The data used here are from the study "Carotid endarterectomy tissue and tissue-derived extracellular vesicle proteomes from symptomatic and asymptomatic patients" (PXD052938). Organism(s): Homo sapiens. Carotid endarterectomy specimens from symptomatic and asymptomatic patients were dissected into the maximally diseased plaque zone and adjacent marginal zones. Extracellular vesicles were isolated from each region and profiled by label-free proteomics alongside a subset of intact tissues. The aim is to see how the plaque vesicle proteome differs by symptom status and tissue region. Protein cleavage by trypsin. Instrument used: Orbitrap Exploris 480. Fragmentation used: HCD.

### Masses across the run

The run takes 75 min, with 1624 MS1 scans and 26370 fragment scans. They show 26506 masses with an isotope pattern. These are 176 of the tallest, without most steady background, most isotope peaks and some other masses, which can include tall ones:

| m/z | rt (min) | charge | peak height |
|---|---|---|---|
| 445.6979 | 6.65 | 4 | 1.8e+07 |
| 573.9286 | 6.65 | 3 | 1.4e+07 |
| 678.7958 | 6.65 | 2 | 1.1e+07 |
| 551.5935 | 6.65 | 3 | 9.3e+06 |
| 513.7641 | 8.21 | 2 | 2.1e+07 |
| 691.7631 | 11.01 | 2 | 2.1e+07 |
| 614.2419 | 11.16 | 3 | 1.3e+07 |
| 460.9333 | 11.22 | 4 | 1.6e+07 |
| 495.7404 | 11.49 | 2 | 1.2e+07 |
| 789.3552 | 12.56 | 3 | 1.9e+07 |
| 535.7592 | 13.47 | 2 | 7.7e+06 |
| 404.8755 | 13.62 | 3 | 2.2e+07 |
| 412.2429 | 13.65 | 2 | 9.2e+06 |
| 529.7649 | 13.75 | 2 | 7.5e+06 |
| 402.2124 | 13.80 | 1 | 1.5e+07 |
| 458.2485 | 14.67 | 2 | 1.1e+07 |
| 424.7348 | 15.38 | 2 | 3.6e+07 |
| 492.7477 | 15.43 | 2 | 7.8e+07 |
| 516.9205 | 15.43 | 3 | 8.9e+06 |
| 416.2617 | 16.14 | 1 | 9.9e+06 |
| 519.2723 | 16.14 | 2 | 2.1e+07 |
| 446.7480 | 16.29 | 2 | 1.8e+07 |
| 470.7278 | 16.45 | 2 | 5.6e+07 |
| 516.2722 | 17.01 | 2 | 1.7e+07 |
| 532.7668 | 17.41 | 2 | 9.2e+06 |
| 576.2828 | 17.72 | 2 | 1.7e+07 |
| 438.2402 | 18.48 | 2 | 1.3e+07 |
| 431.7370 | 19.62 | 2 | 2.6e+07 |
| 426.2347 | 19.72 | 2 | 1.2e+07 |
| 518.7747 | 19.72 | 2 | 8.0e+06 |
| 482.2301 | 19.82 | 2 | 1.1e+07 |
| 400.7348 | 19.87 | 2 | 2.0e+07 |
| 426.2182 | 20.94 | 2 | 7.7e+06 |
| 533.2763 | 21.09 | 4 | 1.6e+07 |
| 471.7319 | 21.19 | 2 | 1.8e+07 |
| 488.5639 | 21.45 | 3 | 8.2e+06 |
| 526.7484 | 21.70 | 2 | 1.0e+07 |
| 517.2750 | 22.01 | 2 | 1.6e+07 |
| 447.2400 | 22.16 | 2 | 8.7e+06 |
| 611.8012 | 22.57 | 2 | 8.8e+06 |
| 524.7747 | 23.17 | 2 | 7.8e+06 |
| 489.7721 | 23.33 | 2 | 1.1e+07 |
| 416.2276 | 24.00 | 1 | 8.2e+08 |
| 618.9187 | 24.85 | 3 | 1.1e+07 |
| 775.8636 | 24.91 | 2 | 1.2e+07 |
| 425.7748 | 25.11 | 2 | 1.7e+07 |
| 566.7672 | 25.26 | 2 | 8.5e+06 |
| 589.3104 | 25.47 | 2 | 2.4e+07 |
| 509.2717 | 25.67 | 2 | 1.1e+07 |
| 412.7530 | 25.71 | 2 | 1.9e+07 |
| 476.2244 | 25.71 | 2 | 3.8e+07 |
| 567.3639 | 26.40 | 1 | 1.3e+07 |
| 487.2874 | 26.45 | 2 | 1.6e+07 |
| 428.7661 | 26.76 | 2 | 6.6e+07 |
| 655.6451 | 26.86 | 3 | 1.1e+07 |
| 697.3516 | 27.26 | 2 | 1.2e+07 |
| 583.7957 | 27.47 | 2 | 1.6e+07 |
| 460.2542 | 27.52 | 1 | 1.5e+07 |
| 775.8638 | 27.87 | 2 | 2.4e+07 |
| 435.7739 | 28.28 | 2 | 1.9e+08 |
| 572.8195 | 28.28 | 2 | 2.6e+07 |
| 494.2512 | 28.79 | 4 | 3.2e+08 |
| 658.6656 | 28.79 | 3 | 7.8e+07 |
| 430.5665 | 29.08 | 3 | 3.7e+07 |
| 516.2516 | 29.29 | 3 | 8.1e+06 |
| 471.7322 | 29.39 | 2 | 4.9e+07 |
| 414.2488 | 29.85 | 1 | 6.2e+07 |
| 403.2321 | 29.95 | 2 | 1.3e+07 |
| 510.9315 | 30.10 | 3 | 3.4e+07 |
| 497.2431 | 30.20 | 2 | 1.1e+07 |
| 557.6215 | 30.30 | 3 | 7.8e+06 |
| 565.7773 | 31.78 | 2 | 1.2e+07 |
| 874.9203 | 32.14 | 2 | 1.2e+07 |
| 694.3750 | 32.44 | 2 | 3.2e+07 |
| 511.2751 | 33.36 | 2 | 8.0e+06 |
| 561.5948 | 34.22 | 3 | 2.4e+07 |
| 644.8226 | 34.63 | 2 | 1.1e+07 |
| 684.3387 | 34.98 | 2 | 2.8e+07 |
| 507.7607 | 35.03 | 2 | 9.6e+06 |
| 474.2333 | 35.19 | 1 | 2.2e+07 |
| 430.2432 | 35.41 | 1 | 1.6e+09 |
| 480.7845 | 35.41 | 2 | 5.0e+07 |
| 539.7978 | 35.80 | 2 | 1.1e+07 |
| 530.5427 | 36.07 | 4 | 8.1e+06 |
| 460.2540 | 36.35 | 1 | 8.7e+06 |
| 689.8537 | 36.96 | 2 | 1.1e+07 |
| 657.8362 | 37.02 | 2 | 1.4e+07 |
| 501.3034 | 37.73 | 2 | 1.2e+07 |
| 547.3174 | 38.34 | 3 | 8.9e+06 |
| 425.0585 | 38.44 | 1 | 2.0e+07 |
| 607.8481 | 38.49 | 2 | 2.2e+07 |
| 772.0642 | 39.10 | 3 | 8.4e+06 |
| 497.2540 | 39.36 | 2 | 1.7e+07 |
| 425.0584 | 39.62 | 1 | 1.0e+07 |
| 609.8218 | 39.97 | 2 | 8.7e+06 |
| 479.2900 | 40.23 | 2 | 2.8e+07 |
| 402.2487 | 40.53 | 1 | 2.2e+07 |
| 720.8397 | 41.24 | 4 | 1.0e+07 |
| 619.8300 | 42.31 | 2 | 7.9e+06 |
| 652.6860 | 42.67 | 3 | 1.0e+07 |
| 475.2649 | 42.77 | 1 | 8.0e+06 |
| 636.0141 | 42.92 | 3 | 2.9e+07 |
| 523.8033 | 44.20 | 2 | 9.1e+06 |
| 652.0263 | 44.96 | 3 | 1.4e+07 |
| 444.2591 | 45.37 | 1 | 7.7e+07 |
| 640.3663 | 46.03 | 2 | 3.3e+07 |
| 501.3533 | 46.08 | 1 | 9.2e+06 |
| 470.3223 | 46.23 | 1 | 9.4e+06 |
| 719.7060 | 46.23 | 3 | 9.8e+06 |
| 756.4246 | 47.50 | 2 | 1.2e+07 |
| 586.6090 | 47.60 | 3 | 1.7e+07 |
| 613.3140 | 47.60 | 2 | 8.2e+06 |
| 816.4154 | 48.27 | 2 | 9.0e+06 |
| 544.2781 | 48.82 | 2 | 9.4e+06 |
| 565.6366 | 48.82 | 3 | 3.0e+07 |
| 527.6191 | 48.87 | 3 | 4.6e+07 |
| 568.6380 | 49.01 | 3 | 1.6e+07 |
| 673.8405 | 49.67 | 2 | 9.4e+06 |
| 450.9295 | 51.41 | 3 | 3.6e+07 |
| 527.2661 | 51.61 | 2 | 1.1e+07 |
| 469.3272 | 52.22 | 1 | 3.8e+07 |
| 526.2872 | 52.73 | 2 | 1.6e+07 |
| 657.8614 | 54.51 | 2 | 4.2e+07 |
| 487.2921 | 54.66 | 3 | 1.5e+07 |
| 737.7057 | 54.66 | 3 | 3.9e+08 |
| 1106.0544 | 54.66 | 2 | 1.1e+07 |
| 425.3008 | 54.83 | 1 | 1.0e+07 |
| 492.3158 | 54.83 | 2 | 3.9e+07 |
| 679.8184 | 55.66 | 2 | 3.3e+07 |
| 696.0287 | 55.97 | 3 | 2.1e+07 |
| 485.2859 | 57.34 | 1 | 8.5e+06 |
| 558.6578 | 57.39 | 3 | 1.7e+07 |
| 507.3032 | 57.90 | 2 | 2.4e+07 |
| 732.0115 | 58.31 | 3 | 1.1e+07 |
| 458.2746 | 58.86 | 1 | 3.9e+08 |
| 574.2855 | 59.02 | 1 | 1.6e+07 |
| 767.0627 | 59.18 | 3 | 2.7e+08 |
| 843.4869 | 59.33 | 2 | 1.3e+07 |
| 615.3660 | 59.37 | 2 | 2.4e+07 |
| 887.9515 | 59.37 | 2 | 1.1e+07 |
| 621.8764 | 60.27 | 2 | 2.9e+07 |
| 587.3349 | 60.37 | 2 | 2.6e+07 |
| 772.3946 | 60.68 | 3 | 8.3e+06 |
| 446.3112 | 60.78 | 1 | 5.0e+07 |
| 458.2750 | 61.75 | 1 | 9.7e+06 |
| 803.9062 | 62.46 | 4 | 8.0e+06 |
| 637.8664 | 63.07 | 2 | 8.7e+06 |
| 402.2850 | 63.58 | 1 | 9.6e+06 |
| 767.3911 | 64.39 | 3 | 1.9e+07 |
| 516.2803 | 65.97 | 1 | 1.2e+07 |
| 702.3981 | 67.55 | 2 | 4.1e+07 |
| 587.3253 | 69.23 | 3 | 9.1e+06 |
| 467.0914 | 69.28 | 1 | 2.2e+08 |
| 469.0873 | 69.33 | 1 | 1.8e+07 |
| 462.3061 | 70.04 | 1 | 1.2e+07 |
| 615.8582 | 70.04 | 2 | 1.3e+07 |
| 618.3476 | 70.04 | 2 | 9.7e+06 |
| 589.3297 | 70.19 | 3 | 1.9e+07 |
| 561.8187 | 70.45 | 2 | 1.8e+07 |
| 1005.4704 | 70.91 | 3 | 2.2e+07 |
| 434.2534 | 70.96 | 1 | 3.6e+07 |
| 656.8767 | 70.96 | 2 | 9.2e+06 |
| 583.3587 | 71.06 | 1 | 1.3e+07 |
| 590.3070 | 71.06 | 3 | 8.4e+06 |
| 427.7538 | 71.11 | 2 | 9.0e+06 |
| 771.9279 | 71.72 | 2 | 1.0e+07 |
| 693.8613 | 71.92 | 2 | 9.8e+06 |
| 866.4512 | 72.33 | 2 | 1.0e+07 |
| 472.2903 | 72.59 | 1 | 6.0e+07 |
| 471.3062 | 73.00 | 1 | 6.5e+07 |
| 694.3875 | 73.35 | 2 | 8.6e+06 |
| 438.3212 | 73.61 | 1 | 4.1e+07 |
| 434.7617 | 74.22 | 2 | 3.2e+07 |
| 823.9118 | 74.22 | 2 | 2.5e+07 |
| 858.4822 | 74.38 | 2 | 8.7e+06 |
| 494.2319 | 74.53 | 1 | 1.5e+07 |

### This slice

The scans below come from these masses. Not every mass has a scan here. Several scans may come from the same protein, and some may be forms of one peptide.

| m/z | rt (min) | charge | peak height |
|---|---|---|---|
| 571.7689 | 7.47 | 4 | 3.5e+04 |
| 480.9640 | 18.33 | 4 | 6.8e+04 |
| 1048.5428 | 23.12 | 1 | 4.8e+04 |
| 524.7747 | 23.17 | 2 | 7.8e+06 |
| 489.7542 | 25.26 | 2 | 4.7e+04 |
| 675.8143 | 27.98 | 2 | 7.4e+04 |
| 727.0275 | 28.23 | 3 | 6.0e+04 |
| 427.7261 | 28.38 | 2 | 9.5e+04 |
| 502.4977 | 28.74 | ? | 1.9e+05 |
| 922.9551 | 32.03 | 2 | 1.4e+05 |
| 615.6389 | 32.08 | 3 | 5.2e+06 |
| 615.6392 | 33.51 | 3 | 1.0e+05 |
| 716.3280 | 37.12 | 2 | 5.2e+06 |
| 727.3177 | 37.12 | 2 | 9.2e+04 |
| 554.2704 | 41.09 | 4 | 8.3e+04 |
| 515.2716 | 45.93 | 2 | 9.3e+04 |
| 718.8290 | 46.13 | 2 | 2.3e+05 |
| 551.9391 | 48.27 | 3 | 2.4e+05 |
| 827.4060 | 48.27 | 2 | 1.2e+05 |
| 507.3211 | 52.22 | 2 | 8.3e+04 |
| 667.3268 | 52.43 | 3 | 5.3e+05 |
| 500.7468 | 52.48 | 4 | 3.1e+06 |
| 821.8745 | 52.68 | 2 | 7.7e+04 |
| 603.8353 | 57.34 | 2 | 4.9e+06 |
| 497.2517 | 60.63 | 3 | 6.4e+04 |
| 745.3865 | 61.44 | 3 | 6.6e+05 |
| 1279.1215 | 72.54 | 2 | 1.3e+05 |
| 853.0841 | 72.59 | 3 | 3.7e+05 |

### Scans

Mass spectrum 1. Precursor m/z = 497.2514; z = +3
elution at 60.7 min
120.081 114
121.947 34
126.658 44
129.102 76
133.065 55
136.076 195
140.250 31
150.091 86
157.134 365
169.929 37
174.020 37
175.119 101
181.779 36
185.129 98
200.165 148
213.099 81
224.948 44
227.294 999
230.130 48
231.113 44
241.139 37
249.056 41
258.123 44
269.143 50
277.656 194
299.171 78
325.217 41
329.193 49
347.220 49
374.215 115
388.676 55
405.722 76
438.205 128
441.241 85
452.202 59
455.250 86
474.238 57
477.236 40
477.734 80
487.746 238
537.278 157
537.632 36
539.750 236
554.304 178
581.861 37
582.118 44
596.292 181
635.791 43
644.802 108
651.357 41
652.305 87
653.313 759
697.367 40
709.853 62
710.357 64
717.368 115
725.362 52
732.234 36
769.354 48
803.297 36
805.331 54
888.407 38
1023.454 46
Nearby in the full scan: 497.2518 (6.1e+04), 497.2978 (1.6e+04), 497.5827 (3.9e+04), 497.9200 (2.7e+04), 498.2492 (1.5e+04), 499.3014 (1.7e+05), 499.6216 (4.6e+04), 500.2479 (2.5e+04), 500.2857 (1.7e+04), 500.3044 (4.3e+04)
Interpreted peaks: no ion series assigned
Top candidate: no reliable match

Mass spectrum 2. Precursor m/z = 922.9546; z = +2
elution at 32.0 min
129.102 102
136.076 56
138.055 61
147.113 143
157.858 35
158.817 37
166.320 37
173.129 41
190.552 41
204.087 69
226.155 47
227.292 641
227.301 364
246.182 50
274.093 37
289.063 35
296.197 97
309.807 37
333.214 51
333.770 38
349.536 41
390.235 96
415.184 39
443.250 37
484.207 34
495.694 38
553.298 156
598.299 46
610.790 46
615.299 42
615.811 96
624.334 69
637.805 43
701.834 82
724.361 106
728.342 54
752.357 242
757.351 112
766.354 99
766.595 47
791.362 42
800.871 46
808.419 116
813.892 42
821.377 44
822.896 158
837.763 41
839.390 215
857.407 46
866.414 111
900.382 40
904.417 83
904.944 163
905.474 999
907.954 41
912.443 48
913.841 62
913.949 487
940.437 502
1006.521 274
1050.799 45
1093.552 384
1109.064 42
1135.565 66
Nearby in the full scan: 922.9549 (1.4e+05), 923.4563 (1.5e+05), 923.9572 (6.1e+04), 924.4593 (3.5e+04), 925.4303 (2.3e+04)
Interpreted peaks: 129.102 is y1-H2O; 136.076 is imm Y; 147.113 is y1; 173.129 is a2; 246.182 is y2; 296.197 is b3-H2O; 333.214 is y3; 390.235 is y4; 415.184 is internal LEGD; 443.250 is b4; 553.298 is y5; 615.299 is b6; 615.811 is y12 2+; 624.334 is y6; 637.805 is b13-H2O 2+; 701.834 is y14 2+; 724.361 is a7; 728.342 is b14 2+; 752.357 is b7; 757.351 is y15-H2O 2+; 766.354 is y15 2+; 791.362 is b16-H2O 2+; 808.419 is y8; 813.892 is y16-H2O 2+; 821.377 is b8-H2O; 822.896 is y16 2+; 839.390 is b8; 857.407 is y17-H2O 2+; 866.414 is y17 2+; 905.474 is y9; 912.443 is a9; 913.949 is parent-H2O 2+; 940.437 is b9; 1006.521 is y10; 1093.552 is y11
Top candidate: LSLEGDHSTPPSAYGSVK (confidence 99%)
From: Annexin A2 (ANXA2, P07355) (or a close relative)

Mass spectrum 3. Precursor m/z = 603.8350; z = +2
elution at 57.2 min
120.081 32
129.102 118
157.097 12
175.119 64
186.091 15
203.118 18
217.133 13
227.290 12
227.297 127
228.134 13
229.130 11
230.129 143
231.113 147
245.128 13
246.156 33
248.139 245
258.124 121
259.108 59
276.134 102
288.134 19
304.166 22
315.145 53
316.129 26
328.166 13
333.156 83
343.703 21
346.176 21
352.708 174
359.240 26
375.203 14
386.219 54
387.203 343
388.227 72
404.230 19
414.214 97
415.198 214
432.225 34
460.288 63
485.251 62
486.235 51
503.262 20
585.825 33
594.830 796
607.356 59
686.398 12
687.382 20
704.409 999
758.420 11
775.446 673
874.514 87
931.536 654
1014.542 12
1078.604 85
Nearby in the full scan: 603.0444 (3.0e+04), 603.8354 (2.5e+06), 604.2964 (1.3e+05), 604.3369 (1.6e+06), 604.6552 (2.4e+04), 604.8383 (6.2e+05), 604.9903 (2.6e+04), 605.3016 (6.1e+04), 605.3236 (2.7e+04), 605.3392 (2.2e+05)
Interpreted peaks: 120.081 is imm F; 129.102 is internal GV-CO; 157.097 is internal GV; 175.119 is y1; 217.133 is internal PF-CO; 228.134 is internal GVA; 229.130 is y2-NH3; 245.128 is internal PF; 246.156 is y2; 248.139 is a2; 258.124 is b2-H2O; 259.108 is b2-NH3; 276.134 is b2; 304.166 is internal FGV; 315.145 is b3-H2O; 316.129 is b3-NH3; 328.166 is internal PFT-H2O; 333.156 is b3; 343.703 is y6-H2O 2+; 346.176 is internal PFT; 352.708 is y6 2+; 359.240 is y3; 375.203 is internal FGVA; 388.227 is y7 2+; 404.230 is a4; 414.214 is b4-H2O; 415.198 is b4-NH3; 432.225 is b4; 460.288 is y4; 485.251 is b5-H2O; 486.235 is b5-NH3; 503.262 is b5; 594.830 is parent-H2O 2+; 607.356 is y5; 686.398 is y6-H2O; 687.382 is y6-NH3; 704.409 is y6; 758.420 is y7-NH3; 775.446 is y7; 874.514 is y8; 931.536 is y9; 1014.542 is b10-H2O; 1078.604 is y10
Top candidate: QFGVAPFTIAR (confidence 99%)
From: Collagen alpha-3(VI) chain (COL6A3, P12111)

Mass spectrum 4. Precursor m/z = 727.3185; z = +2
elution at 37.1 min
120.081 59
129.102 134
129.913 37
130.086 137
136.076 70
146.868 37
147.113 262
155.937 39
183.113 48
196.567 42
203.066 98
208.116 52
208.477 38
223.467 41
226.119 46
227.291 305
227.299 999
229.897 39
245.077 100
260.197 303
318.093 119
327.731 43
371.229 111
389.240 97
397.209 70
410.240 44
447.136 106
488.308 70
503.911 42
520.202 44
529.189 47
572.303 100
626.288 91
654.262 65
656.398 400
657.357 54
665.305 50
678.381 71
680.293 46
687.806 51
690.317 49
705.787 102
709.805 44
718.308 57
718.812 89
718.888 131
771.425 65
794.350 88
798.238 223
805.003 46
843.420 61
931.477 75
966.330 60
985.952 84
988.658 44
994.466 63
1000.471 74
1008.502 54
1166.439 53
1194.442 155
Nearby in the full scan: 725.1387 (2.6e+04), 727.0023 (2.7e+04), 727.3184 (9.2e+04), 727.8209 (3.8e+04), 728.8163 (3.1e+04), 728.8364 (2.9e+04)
Interpreted peaks: 129.102 is y1-H2O; 130.086 is y1-NH3; 147.113 is y1; 203.066 is b2; 260.197 is y2; 318.093 is b3; 371.229 is y3-H2O; 389.240 is y3; 397.209 is internal PAVE; 447.136 is b4; 488.308 is y4; 626.288 is y11 2+; 656.398 is y6; 718.308 is parent-H2O 2+; 718.812 is parent-NH3 2+; 771.425 is y7; 798.238 is b7; 966.330 is b9; 1166.439 is a11; 1194.442 is b11
Top candidate: SDDEVDDPAVELK plus a sodium ion in place of a proton (+21.982 Da), site not determined (confidence 90%)
From: Collagen alpha-3(VI) chain (COL6A3, P12111)

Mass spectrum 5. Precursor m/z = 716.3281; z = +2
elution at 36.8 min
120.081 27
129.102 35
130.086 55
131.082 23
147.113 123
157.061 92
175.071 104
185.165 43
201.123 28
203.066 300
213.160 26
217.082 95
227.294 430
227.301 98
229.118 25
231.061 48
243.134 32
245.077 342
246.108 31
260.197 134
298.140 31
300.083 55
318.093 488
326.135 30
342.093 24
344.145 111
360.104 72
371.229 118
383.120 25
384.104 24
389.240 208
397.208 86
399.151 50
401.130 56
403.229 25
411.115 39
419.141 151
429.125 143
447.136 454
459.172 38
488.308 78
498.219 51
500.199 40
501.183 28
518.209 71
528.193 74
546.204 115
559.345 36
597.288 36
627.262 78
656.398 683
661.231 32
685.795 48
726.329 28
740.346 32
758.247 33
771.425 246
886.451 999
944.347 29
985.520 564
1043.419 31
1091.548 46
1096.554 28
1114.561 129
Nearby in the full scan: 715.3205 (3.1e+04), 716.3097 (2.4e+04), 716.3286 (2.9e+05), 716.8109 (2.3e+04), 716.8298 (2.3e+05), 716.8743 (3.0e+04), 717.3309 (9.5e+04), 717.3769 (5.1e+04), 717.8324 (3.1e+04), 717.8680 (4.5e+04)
Relative to scan 4, this peptide measures about 21.98 Da lighter. Shared peaks include scan 4's b3, b4, y1, y2, y3, y4, y6 and y7. Moved by the same mass: scan 4's b9 to 944.347.
Interpreted peaks: 129.102 is y1-H2O; 130.086 is y1-NH3; 147.113 is y1; 175.071 is a2; 201.123 is internal EV-CO; 203.066 is b2; 217.082 is internal DE-CO; 229.118 is internal EV; 231.061 is internal DD; 243.134 is internal EL; 245.077 is internal DE; 260.197 is y2; 300.083 is b3-H2O; 318.093 is b3; 326.135 is internal DEV-H2O; 342.093 is internal DDE-H2O; 344.145 is internal DEV; 360.104 is internal DDE; 371.229 is y3-H2O; 389.240 is y3; 397.208 is internal PAVE; 399.151 is internal DDPA; 419.141 is a4; 429.125 is b4-H2O; 447.136 is b4; 459.172 is internal DDEV; 488.308 is y4; 518.209 is a5; 528.193 is b5-H2O; 546.204 is b5; 559.345 is y5; 656.398 is y6; 661.231 is b6; 758.247 is b7-H2O; 771.425 is y7; 886.451 is y8; 944.347 is b9; 985.520 is y9; 1043.419 is b10; 1096.554 is y10-H2O; 1114.561 is y10
Top candidate: SDDEVDDPAVELK (confidence 99%)
From: Collagen alpha-3(VI) chain (COL6A3, P12111)

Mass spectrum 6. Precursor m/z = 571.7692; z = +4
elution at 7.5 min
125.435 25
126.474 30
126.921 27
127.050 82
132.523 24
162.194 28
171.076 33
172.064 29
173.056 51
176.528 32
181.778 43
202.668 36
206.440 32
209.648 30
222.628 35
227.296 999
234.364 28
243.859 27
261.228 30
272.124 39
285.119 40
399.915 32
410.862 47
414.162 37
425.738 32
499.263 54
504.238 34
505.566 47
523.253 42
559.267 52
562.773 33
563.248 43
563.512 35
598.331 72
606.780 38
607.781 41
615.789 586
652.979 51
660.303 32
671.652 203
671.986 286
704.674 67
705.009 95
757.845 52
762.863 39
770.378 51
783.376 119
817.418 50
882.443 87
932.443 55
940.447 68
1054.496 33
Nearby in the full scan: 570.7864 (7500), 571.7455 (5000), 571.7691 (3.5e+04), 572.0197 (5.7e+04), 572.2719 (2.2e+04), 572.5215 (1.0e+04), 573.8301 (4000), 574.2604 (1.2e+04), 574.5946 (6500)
Interpreted peaks: 173.056 is b2; 272.124 is b3; 285.119 is internal P[+15.9949]GN; 410.862 is y11 3+; 414.162 is internal P[+15.9949]GQD; 505.566 is y14 3+; 559.267 is y10 2+; 598.331 is b6; 606.780 is y11-H2O 2+; 615.789 is y11 2+; 671.652 is y19 3+; 671.986 is y19 3+ isotope; 704.674 is y20 3+; 705.009 is y20 3+ isotope; 757.845 is y14 2+; 770.378 is b8; 817.418 is y7; 932.443 is y8; 940.447 is b10; 1054.496 is b11
Top candidate: GDVGIRGDP[+15.9949]GNP[+15.9949]GQDSQERGP[+15.9949]K (confidence 40%)
From: Collagen alpha-3(VI) chain (COL6A3, P12111), if the peptide is right

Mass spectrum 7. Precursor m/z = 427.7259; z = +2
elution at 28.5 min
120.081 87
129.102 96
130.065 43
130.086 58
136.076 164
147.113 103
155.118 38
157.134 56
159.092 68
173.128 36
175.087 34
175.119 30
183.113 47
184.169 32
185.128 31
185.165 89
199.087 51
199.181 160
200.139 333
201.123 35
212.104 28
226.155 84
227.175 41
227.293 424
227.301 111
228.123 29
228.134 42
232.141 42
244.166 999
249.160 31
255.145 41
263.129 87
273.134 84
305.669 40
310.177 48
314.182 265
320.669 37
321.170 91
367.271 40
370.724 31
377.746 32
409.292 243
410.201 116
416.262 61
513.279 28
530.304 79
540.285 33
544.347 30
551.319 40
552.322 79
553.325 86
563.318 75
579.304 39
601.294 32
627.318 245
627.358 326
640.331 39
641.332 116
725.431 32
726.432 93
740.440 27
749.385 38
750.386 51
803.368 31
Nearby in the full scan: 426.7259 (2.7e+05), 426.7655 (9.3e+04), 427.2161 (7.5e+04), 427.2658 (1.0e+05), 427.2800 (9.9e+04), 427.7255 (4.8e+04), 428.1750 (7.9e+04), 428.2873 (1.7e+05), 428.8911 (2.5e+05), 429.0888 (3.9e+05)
Interpreted peaks: 120.081 is imm F; 129.102 is y1-H2O; 130.086 is y1-NH3; 147.113 is y1; 200.139 is a2; 228.134 is b2; 540.285 is y4; 563.318 is y5-CH4SO; 627.318 is y5
Top candidate: NISFM[+15.9949]VK (confidence 90%)
From: Disintegrin and metalloproteinase domain-containing protein 10 (ADAM10, O14672)

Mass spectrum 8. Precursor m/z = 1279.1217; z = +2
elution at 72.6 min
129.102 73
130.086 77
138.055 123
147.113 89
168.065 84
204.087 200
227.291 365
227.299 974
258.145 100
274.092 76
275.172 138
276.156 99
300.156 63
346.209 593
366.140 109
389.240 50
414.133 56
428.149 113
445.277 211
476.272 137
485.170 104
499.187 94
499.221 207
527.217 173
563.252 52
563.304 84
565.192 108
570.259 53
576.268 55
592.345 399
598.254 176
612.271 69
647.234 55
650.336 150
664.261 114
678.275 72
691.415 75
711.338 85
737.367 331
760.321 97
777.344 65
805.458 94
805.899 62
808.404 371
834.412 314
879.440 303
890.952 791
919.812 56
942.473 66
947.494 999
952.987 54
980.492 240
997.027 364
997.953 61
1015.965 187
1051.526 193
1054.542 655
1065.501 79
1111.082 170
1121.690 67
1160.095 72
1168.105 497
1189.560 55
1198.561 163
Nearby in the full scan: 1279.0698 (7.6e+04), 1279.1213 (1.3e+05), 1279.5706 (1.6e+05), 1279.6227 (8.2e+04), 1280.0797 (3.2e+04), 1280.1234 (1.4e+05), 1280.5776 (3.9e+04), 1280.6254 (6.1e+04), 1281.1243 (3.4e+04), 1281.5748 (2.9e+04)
Interpreted peaks: 129.102 is y1-H2O; 130.086 is y1-NH3; 147.113 is y1; 258.145 is y2-NH3; 275.172 is y2; 346.209 is y3; 445.277 is y4; 565.192 is b5; 592.345 is y5; 647.234 is b6-NH3; 664.261 is b6; 691.415 is y6; 760.321 is b7-NH3; 777.344 is b7; 805.458 is y7; 805.899 is y14 2+; 834.412 is y15 2+; 890.952 is y16 2+; 947.494 is y17 2+; 997.027 is y18 2+; 1054.542 is y19 2+; 1111.082 is y20 2+; 1168.105 is y21 2+
Top candidate: AC[+47.9847]NLDVILGFDGSRDQNVFVAQK (confidence 85%)
From: Collagen alpha-3(VI) chain (COL6A3, P12111)

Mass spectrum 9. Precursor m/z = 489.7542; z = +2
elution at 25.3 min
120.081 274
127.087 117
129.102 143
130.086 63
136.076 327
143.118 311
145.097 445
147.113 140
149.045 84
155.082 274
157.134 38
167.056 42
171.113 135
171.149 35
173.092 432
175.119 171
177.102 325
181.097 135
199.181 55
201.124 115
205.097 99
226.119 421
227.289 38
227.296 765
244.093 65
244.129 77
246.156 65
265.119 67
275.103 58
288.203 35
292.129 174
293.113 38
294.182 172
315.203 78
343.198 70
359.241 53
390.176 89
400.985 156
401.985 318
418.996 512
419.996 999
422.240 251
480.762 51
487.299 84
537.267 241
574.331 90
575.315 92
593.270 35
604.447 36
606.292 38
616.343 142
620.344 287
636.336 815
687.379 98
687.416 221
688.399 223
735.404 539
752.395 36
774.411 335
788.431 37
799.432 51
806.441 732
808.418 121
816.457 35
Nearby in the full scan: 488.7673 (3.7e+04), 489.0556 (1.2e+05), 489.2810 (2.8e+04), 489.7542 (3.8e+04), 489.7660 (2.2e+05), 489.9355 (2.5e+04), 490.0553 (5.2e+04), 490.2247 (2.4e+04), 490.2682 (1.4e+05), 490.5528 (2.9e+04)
Interpreted peaks: 120.081 is imm F; 175.119 is y1; 177.102 is a2; 205.097 is b2; 246.156 is y2; 292.129 is b3; 359.241 is y3; 487.299 is y4; 616.343 is y5; 687.379 is y6; 774.411 is y7
Top candidate: GFSAEQIAR (confidence 90%)
From: Dolichyl-diphosphooligosaccharide--protein glycosyltransferase subunit MAGT1 (MAGT1, Q9H0U3)
Likely co-fragmented peptide: ATAVVDGAFK, charge 2, m/z 489.77; its peaks: 147.113 is y1; 173.092 is b2; 244.129 is b3; 294.182 is y2; 343.198 is b4; 422.240 is y4; 537.267 is y5; 636.336 is y6; 735.404 is y7; 806.441 is y8

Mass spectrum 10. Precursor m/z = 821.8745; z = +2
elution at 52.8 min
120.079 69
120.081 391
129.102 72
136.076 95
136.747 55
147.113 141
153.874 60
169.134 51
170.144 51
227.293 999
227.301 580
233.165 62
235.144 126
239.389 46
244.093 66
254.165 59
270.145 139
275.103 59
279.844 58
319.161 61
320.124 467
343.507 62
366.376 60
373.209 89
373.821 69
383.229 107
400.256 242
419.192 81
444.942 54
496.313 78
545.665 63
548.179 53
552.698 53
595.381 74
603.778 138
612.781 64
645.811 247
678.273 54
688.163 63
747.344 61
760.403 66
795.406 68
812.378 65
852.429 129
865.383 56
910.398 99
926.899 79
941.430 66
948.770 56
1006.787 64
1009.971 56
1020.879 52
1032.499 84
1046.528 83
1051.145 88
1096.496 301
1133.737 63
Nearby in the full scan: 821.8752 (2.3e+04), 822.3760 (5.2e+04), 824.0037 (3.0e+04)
Interpreted peaks: 120.081 is imm F; 129.102 is y1-H2O; 147.113 is y1; 320.124 is b3; 383.229 is y4-NH3; 400.256 is y4; 419.192 is b4; 603.778 is y11-H2O 2+; 612.781 is y11 2+; 795.406 is y7; 852.429 is y8; 1032.499 is y10-CH4SO; 1096.496 is y10
Top candidate: DGFVQDEGTM[+15.9949]FPVGK (confidence 99%)
From: Complement component C7 (C7, P10643)

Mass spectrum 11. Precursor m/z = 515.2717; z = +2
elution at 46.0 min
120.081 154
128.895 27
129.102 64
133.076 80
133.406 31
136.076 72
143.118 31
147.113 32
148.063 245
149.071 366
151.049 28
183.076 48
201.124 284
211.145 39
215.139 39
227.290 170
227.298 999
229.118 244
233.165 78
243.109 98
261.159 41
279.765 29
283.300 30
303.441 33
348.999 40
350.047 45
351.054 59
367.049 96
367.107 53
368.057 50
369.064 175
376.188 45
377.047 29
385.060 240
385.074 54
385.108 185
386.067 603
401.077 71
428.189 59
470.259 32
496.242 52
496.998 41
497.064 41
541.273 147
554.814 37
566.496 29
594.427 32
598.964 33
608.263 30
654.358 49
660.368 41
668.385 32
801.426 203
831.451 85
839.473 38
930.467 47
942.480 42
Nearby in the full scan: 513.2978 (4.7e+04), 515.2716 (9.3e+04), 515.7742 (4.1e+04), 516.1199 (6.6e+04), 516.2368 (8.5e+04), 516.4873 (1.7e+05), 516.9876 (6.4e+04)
Interpreted peaks: 120.081 is imm F; 201.124 is a2; 229.118 is b2; 243.109 is y2; 376.188 is b3; 428.189 is y4; 541.273 is y5; 654.358 is y6; 801.426 is y7; 930.467 is y8
Top candidate: VEFLLNAHS (confidence 99%)
From: Collagen alpha-3(VI) chain (COL6A3, P12111)

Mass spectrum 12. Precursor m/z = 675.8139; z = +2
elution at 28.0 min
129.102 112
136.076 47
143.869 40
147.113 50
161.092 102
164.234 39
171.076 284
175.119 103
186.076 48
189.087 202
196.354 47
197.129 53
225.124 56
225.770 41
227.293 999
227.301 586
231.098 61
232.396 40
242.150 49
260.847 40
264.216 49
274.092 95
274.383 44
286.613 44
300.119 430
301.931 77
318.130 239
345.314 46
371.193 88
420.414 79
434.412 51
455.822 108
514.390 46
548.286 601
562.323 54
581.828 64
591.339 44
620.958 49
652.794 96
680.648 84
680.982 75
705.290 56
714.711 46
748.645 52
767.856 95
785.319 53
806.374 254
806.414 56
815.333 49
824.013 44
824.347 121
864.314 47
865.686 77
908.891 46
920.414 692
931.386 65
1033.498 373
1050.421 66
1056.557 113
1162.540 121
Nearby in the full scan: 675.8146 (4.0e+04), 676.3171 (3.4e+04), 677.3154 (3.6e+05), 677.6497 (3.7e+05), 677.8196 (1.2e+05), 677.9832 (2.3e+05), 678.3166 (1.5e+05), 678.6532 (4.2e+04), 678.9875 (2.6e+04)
Interpreted peaks: 161.092 is a2; 171.076 is b2-H2O; 175.119 is y1; 189.087 is b2; 231.098 is internal TE; 300.119 is b3-H2O; 318.130 is b3; 548.286 is y4; 806.374 is y6; 920.414 is y7; 1033.498 is y8; 1162.540 is y9
Top candidate: STELNEEP[+15.9949]LM[+15.9949]R (confidence 75%)
From: Collagen alpha-3(VI) chain (COL6A3, P12111), if the peptide is right

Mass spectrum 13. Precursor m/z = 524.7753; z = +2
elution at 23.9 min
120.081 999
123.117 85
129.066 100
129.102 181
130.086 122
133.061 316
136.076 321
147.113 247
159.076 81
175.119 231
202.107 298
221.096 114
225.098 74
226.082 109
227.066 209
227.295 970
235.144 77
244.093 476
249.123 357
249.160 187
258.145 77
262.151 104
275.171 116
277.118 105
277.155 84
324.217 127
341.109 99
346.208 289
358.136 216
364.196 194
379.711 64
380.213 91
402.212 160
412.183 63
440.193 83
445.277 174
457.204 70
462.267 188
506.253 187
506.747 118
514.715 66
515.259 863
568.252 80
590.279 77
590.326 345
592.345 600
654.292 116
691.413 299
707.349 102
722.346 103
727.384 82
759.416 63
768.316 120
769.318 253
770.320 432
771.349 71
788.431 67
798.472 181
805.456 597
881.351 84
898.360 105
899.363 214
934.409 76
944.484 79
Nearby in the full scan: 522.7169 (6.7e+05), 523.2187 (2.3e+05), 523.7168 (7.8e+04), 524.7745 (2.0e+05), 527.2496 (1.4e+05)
Compared with scan 8, this peptide measures about 1508.69 Da lighter. Shared peaks include scan 8's y1, y2, y3, y4, y5, y6 and y7.
Interpreted peaks: 120.081 is imm F; 129.102 is y1-H2O; 130.086 is y1-NH3; 147.113 is y1; 226.082 is b2-H2O; 227.066 is b2-NH3; 244.093 is b2; 258.145 is y2-NH3; 275.171 is y2; 341.109 is b3-NH3; 346.208 is y3; 358.136 is b3; 445.277 is y4; 457.204 is b4; 592.345 is y5; 691.413 is y6; 788.431 is y7-NH3; 805.456 is y7
Top candidate: DQNVFVAQK (confidence 99%)
From: Collagen alpha-3(VI) chain (COL6A3, P12111)

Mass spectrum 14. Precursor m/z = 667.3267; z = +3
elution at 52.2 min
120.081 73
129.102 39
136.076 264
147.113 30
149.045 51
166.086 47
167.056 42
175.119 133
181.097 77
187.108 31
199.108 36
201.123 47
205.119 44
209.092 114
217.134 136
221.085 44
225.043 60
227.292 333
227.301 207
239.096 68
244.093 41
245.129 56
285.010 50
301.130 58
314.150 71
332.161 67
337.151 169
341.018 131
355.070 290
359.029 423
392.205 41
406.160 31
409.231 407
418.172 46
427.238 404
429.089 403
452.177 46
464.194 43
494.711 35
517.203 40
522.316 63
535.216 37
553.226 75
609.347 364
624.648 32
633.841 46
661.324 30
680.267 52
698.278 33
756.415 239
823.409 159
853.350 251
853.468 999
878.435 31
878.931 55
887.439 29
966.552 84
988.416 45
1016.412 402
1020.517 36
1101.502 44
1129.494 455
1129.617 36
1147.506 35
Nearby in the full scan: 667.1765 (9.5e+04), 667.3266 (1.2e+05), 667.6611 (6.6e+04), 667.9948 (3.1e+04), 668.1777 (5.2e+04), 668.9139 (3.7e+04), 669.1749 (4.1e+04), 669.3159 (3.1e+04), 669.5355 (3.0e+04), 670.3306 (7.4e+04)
Interpreted peaks: 120.081 is imm F; 136.076 is imm Y; 175.119 is y1; 199.108 is a2; 201.123 is internal SL; 205.119 is y3 2+; 209.092 is b2-H2O; 217.134 is internal PF-CO; 244.093 is internal QD; 245.129 is internal PF; 301.130 is internal YH; 314.150 is internal PFS-H2O; 332.161 is internal PFS; 337.151 is b3-H2O; 392.205 is y3-NH3; 409.231 is y3; 427.238 is y7 2+; 452.177 is b4-H2O; 464.194 is internal YHY; 517.203 is internal DTYH; 522.316 is y4; 553.226 is b5-H2O; 609.347 is y5; 633.841 is y10 2+; 661.324 is parent-H2O 3+; 756.415 is y6; 823.409 is y13 2+; 853.350 is b7-H2O; 853.468 is y7; 878.435 is y14-H2O 2+; 878.931 is y14-NH3 2+; 887.439 is y14 2+; 966.552 is y8; 1016.412 is b8-H2O; 1129.494 is b9-H2O; 1129.617 is y9; 1147.506 is b9
Top candidate: EPQDTYHYLPFSLPHR (confidence 99%)
From: Clusterin (CLU, P10909)

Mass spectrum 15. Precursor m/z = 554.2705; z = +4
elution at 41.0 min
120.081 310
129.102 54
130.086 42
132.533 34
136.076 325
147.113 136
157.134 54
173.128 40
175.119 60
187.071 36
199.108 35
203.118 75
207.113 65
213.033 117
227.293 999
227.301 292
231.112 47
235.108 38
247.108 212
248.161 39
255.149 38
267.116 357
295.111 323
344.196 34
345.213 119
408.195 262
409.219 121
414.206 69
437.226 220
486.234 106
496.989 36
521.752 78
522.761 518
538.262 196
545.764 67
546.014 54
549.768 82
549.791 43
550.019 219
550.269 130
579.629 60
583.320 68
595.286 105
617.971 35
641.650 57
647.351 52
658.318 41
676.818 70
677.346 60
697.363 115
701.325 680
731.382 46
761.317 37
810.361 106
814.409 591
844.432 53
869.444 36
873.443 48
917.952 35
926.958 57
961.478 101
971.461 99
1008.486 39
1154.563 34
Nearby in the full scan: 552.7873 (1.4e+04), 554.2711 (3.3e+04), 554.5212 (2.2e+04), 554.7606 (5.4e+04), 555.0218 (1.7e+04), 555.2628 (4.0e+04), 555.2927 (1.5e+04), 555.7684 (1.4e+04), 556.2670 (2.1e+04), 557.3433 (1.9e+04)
Interpreted peaks: 120.081 is imm F; 129.102 is y1-H2O; 130.086 is y1-NH3; 136.076 is imm Y; 147.113 is y1; 248.161 is y2; 345.213 is y3; 414.206 is y7-NH3 2+; 521.752 is b9-H2O 2+; 549.768 is parent-H2O 4+; 550.019 is parent-NH3 4+; 550.269 is parent-NH3 4+ isotope; 579.629 is y14 3+; 583.320 is y5; 595.286 is b10-H2O 2+; 617.971 is y15 3+; 641.650 is y16 3+; 676.818 is b11-H2O 2+; 697.363 is y6; 844.432 is y7; 1154.563 is y9
Top candidate: QYADTVRPEFYFNTHPTK (confidence 99%)
From: Collagen alpha-3(VI) chain (COL6A3, P12111)

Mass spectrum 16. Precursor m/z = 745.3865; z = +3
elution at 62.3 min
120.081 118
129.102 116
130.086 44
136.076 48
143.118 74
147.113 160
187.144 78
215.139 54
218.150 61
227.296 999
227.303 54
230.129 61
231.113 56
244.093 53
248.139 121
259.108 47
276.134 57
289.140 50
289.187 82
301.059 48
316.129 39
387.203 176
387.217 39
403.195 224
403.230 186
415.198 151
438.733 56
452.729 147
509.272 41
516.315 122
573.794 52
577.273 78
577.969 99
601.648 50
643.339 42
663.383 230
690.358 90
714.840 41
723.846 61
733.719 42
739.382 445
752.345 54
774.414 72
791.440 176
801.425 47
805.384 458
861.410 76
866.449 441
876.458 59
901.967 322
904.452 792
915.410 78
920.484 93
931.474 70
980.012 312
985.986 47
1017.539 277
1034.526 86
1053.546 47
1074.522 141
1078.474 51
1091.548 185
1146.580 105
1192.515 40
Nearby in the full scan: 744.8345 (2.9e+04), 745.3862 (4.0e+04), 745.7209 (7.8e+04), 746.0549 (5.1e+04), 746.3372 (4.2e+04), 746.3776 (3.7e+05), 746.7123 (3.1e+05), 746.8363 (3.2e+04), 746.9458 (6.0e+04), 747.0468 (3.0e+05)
Against scan 3, the neutral mass is about 1027.48 Da heavier. The peaks in common include that scan's b2. Moved by the same mass, divided by the ion's charge: that scan's y6 2+ to 866.449 (y15 2+ here), y7 2+ to 901.967 (y16 2+ here).
Interpreted peaks: 120.081 is imm F; 129.102 is y1-H2O; 130.086 is y1-NH3; 147.113 is y1; 248.139 is a2; 259.108 is b2-NH3; 276.134 is b2; 316.129 is b3-NH3; 415.198 is b4-NH3; 643.339 is b12-H2O 2+; 739.382 is parent-H2O 3+; 866.449 is y15 2+; 901.967 is y16 2+; 931.474 is y8; 980.012 is y18 2+; 985.986 is b18-H2O 2+; 1053.546 is y19 2+
Top candidate: QFGVAPFTIARN[+0.9840]ADQEELVK (confidence 70%) or QFGVAPFTIARNADQ[+0.9840]EELVK (confidence 15%)
The fragments leave the site open.
From: Collagen alpha-3(VI) chain (COL6A3, P12111)

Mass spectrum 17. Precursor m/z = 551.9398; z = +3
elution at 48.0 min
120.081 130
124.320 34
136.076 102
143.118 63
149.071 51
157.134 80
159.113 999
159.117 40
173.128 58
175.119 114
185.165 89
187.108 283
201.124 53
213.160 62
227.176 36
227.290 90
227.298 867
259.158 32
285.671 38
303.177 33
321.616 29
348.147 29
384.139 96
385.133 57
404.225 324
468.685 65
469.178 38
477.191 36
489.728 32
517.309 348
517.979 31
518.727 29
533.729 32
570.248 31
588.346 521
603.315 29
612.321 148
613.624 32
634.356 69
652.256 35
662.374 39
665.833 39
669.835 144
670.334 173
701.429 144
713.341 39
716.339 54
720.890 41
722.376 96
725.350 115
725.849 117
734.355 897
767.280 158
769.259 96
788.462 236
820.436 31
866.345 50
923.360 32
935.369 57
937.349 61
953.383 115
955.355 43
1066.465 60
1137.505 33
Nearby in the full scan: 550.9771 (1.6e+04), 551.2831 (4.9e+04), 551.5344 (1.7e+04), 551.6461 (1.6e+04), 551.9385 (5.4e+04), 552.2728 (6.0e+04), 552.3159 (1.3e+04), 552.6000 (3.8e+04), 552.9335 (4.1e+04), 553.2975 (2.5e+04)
Interpreted peaks: 159.113 is a2; 173.128 is internal SL-CO; 175.119 is y1; 187.108 is b2; 201.124 is internal SL; 259.158 is y4 2+; 285.671 is y5-H2O 2+; 303.177 is y2; 404.225 is y3; 517.309 is y4; 588.346 is y5; 603.315 is y11-H2O 2+; 612.321 is y11 2+; 669.835 is y12 2+; 670.334 is y12 2+ isotope; 701.429 is y6; 725.350 is y13-H2O 2+; 725.849 is y13-NH3 2+; 734.355 is y13 2+; 767.280 is b7; 788.462 is y7; 866.345 is b8; 935.369 is b9-H2O; 953.383 is b9; 1066.465 is b10; 1137.505 is b11
Top candidate: SVEDAQDVSLALTQR, carrying a sodium ion in place of a proton (+21.982 Da) at an undetermined site (confidence 90%)
From: Collagen alpha-3(VI) chain (COL6A3, P12111)

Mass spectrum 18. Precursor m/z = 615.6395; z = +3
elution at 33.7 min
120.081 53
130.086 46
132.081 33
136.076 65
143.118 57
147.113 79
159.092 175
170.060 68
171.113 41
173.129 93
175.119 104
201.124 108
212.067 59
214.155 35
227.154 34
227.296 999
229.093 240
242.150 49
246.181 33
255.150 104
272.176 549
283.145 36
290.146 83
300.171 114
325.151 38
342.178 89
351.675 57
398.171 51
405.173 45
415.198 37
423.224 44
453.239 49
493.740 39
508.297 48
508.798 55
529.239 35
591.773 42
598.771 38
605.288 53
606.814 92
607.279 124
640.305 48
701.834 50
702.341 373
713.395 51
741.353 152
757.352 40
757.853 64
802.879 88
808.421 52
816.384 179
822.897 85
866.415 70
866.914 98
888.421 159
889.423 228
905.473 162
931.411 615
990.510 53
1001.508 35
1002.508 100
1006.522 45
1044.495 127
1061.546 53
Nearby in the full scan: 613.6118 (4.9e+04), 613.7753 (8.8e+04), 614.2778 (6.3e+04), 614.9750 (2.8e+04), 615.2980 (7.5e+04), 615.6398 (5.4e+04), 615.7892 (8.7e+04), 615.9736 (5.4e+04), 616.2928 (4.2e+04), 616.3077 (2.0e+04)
Same neutral mass as scan 2, in a different charge state, but 2 min later. Shared peaks include scan 2's y1, y2, y8, y9, y10, y14 2+, y16 2+ and y17 2+.
Interpreted peaks: 130.086 is y1-NH3; 136.076 is imm Y; 147.113 is y1; 173.129 is a2; 201.124 is b2; 246.181 is y2; 453.239 is y9 2+; 701.834 is y14 2+; 757.352 is y15-H2O 2+; 757.853 is y15-H2O 2+ isotope; 808.421 is y8; 822.897 is y16 2+; 866.415 is y17 2+; 866.914 is y17 2+ isotope; 905.473 is y9; 1006.522 is y10
Top candidate: LSLEGDHSTPPSAYGSVK (confidence 90%)
From: Annexin A2 (ANXA2, P07355) (or a close relative)
Likely co-fragmented peptide: WIDNPTVDDR, charge 2, m/z 615.79; its peaks: 175.119 is y1; 290.146 is y2; 300.171 is b2; 405.173 is y3; 415.198 is b3; 529.239 is b4; 605.288 is y5; 702.341 is y6; 816.384 is y7; 931.411 is y8; 1044.495 is y9

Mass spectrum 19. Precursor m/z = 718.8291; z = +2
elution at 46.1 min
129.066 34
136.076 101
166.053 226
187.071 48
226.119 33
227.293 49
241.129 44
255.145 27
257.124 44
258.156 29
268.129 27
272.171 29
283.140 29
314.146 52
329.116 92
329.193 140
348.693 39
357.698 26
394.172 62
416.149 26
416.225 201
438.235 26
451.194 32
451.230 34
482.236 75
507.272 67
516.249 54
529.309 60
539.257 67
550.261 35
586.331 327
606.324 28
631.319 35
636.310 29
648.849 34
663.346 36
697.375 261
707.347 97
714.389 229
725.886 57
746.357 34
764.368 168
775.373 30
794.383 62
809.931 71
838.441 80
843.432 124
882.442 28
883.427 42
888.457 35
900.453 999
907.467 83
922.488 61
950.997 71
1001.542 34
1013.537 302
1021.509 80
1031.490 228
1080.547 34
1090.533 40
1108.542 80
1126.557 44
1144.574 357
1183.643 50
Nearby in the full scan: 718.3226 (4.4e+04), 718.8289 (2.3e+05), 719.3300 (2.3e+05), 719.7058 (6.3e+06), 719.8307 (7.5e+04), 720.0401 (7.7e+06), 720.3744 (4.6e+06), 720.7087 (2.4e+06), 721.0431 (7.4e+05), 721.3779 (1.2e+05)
Interpreted peaks: 136.076 is imm Y; 166.053 is y1; 241.129 is b2-NH3; 258.156 is b2; 329.116 is y2; 416.149 is y3; 631.319 is b5; 636.310 is b10 2+; 794.383 is b6; 907.467 is b7; 1021.509 is b8; 1080.547 is a9; 1090.533 is b9-H2O; 1108.542 is b9
Top candidate: TRPEFYLNSYM[+15.9949] (confidence 99%)
From: Collagen alpha-3(VI) chain (COL6A3, P12111)

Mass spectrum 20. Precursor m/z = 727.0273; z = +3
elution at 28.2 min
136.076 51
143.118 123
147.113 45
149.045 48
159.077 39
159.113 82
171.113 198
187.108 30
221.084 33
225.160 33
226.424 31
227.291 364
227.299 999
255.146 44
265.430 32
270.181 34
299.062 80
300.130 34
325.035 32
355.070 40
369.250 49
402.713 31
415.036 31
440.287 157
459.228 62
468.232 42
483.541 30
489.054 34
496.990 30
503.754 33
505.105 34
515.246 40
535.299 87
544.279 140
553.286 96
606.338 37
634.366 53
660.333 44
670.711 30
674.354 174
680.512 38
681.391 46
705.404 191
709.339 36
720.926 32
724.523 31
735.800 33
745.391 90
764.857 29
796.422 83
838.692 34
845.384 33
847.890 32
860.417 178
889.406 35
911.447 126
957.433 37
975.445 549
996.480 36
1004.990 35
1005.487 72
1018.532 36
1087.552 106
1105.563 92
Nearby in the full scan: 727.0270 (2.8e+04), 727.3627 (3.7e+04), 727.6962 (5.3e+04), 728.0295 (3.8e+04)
Interpreted peaks: 143.118 is a2; 147.113 is y1; 159.077 is internal AS; 159.113 is internal SV-CO; 171.113 is b2; 187.108 is internal SV; 270.181 is b3; 369.250 is b4; 440.287 is y4; 544.279 is b11-H2O 2+; 553.286 is b11 2+; 634.366 is b6; 660.333 is b13 2+; 674.354 is y6; 681.391 is y7-CH4SO; 705.404 is b7; 709.339 is b14-NH3 2+; 745.391 is y7; 796.422 is y8-CH4SO; 860.417 is y8; 911.447 is y9-CH4SO; 957.433 is y9-H2O; 975.445 is y9; 996.480 is y19-NH3 2+; 1004.990 is y19 2+; 1005.487 is y19 2+ isotope; 1018.532 is b10; 1087.552 is b11-H2O; 1105.563 is b11
Top candidate: VAVVQHAPSESVDN[+0.9840]ASM[+15.9949]PPVK (confidence 99%)
From: Collagen alpha-3(VI) chain (COL6A3, P12111)

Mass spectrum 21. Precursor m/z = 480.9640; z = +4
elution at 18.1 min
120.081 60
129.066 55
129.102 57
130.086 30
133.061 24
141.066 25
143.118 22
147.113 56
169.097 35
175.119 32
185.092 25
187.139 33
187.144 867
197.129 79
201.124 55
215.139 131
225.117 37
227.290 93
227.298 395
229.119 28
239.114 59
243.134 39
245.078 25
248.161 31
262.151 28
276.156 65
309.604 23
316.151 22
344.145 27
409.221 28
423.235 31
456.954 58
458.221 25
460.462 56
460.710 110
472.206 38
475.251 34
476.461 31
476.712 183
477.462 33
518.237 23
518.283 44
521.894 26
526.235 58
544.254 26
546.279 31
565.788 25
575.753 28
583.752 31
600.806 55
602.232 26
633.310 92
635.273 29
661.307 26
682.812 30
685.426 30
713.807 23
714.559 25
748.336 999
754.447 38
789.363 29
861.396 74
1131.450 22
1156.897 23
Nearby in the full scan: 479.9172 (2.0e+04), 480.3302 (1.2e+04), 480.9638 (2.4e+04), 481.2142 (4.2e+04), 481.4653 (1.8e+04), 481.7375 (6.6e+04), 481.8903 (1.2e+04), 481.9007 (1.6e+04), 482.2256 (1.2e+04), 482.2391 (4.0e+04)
Interpreted peaks: 120.081 is imm F; 175.119 is y1; 239.114 is b2-H2O; 262.151 is y2; 409.221 is y3; 476.461 is parent-H2O 4+; 476.712 is parent-NH3 4+; 518.237 is y8 2+; 521.894 is y12 3+; 546.279 is y4; 575.753 is y9 2+; 661.307 is y5; 713.807 is y11 2+; 789.363 is y6
Top candidate: QQTHM[+31.9898]LDVM[+15.9949]QDHFSR (confidence 40%)
From: Clusterin (CLU, P10909), if the peptide is right

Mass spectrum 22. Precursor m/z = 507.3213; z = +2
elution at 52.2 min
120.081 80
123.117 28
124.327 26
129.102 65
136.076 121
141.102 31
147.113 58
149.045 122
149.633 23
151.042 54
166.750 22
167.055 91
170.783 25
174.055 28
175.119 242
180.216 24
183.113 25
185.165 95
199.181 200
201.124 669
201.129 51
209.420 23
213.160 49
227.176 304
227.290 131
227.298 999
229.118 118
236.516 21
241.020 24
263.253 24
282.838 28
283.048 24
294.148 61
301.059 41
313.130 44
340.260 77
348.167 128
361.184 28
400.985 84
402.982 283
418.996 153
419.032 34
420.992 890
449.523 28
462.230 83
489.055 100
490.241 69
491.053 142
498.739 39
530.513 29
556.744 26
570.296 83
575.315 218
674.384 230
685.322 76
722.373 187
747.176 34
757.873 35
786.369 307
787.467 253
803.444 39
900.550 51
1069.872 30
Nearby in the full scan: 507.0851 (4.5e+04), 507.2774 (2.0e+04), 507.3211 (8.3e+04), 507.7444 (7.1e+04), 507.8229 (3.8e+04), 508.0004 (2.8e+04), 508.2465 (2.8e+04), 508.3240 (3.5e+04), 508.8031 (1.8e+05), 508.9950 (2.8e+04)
Interpreted peaks: 175.119 is y1; 199.181 is a2; 227.176 is b2; 340.260 is b3; 361.184 is y3; 462.230 is y4; 575.315 is y5; 674.384 is y6; 787.467 is y7; 900.550 is y8
Top candidate: LLIVLTADR (confidence 99%)
From: Collagen alpha-3(VI) chain (COL6A3, P12111)

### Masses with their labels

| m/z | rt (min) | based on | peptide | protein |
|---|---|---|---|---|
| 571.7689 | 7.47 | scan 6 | GDVGIRGDP[+15.9949]GNP[+15.9949]GQDSQERGP[+15.9949]K (only a guess) | COL6A3, if the peptide is right |
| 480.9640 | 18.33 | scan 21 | QQTHM[+31.9898]LDVM[+15.9949]QDHFSR (only a guess) | CLU, if the peptide is right |
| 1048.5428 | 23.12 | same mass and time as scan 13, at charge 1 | DQNVFVAQK | COL6A3 |
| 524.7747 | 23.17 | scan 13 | DQNVFVAQK | COL6A3 |
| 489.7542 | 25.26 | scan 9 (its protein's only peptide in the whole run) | GFSAEQIAR | MAGT1 (rests on one peptide) |
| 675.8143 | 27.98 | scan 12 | STELNEEP[+15.9949]LM[+15.9949]R (uncertain) | COL6A3, if the peptide is right |
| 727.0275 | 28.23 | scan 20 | VAVVQHAPSESVDN[+0.9840]ASM[+15.9949]PPVK | COL6A3 |
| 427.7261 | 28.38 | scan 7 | NISFM[+15.9949]VK | ADAM10 |
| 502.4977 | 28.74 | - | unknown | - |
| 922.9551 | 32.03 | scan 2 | LSLEGDHSTPPSAYGSVK | ANXA2 (or a close relative) |
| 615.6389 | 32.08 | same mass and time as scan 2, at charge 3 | LSLEGDHSTPPSAYGSVK | ANXA2 (or a close relative) |
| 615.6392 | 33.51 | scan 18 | LSLEGDHSTPPSAYGSVK | ANXA2 (or a close relative) |
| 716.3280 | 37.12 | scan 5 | SDDEVDDPAVELK | COL6A3 |
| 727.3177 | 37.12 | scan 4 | SDDEVDDPAVELK plus a sodium ion in place of a proton (+21.982 Da), site not determined | COL6A3 |
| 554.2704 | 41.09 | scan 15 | QYADTVRPEFYFNTHPTK | COL6A3 |
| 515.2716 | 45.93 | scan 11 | VEFLLNAHS | COL6A3 |
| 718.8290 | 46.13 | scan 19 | TRPEFYLNSYM[+15.9949] | COL6A3 |
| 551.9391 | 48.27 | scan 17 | SVEDAQDVSLALTQR with a sodium ion in place of a proton (+21.982 Da); the site is not settled | COL6A3 |
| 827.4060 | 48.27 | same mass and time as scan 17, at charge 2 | SVEDAQDVSLALTQR, carrying a sodium ion in place of a proton (+21.982 Da) at an undetermined site | COL6A3 |
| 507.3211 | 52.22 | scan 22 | LLIVLTADR | COL6A3 |
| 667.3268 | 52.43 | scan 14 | EPQDTYHYLPFSLPHR | CLU |
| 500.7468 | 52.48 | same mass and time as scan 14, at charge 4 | EPQDTYHYLPFSLPHR | CLU |
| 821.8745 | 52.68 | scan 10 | DGFVQDEGTM[+15.9949]FPVGK | C7 |
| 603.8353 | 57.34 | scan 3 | QFGVAPFTIAR | COL6A3 |
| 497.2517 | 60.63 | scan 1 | unknown | - |
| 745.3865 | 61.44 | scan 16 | QFGVAPFTIARN[+0.9840]ADQEELVK (site uncertain) | COL6A3 |
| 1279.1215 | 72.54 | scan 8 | AC[+47.9847]NLDVILGFDGSRDQNVFVAQK | COL6A3 |
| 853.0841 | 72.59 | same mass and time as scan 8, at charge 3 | AC[+47.9847]NLDVILGFDGSRDQNVFVAQK | COL6A3 |

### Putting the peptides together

- Scans 3, 4, 5, 8, 11, 13, 15, 16, 17, 19, 20 and 22: 11 peptides of Collagen alpha-3(VI) chain (COL6A3, P12111). These scans cover residues 488-505, 1076-1086, 1135-1143, 1282-1290, 1348-1380, 1755-1769, 1834-1856 and 2664-2684 of its 3177 residues. Scans 6 and 12 may belong here too.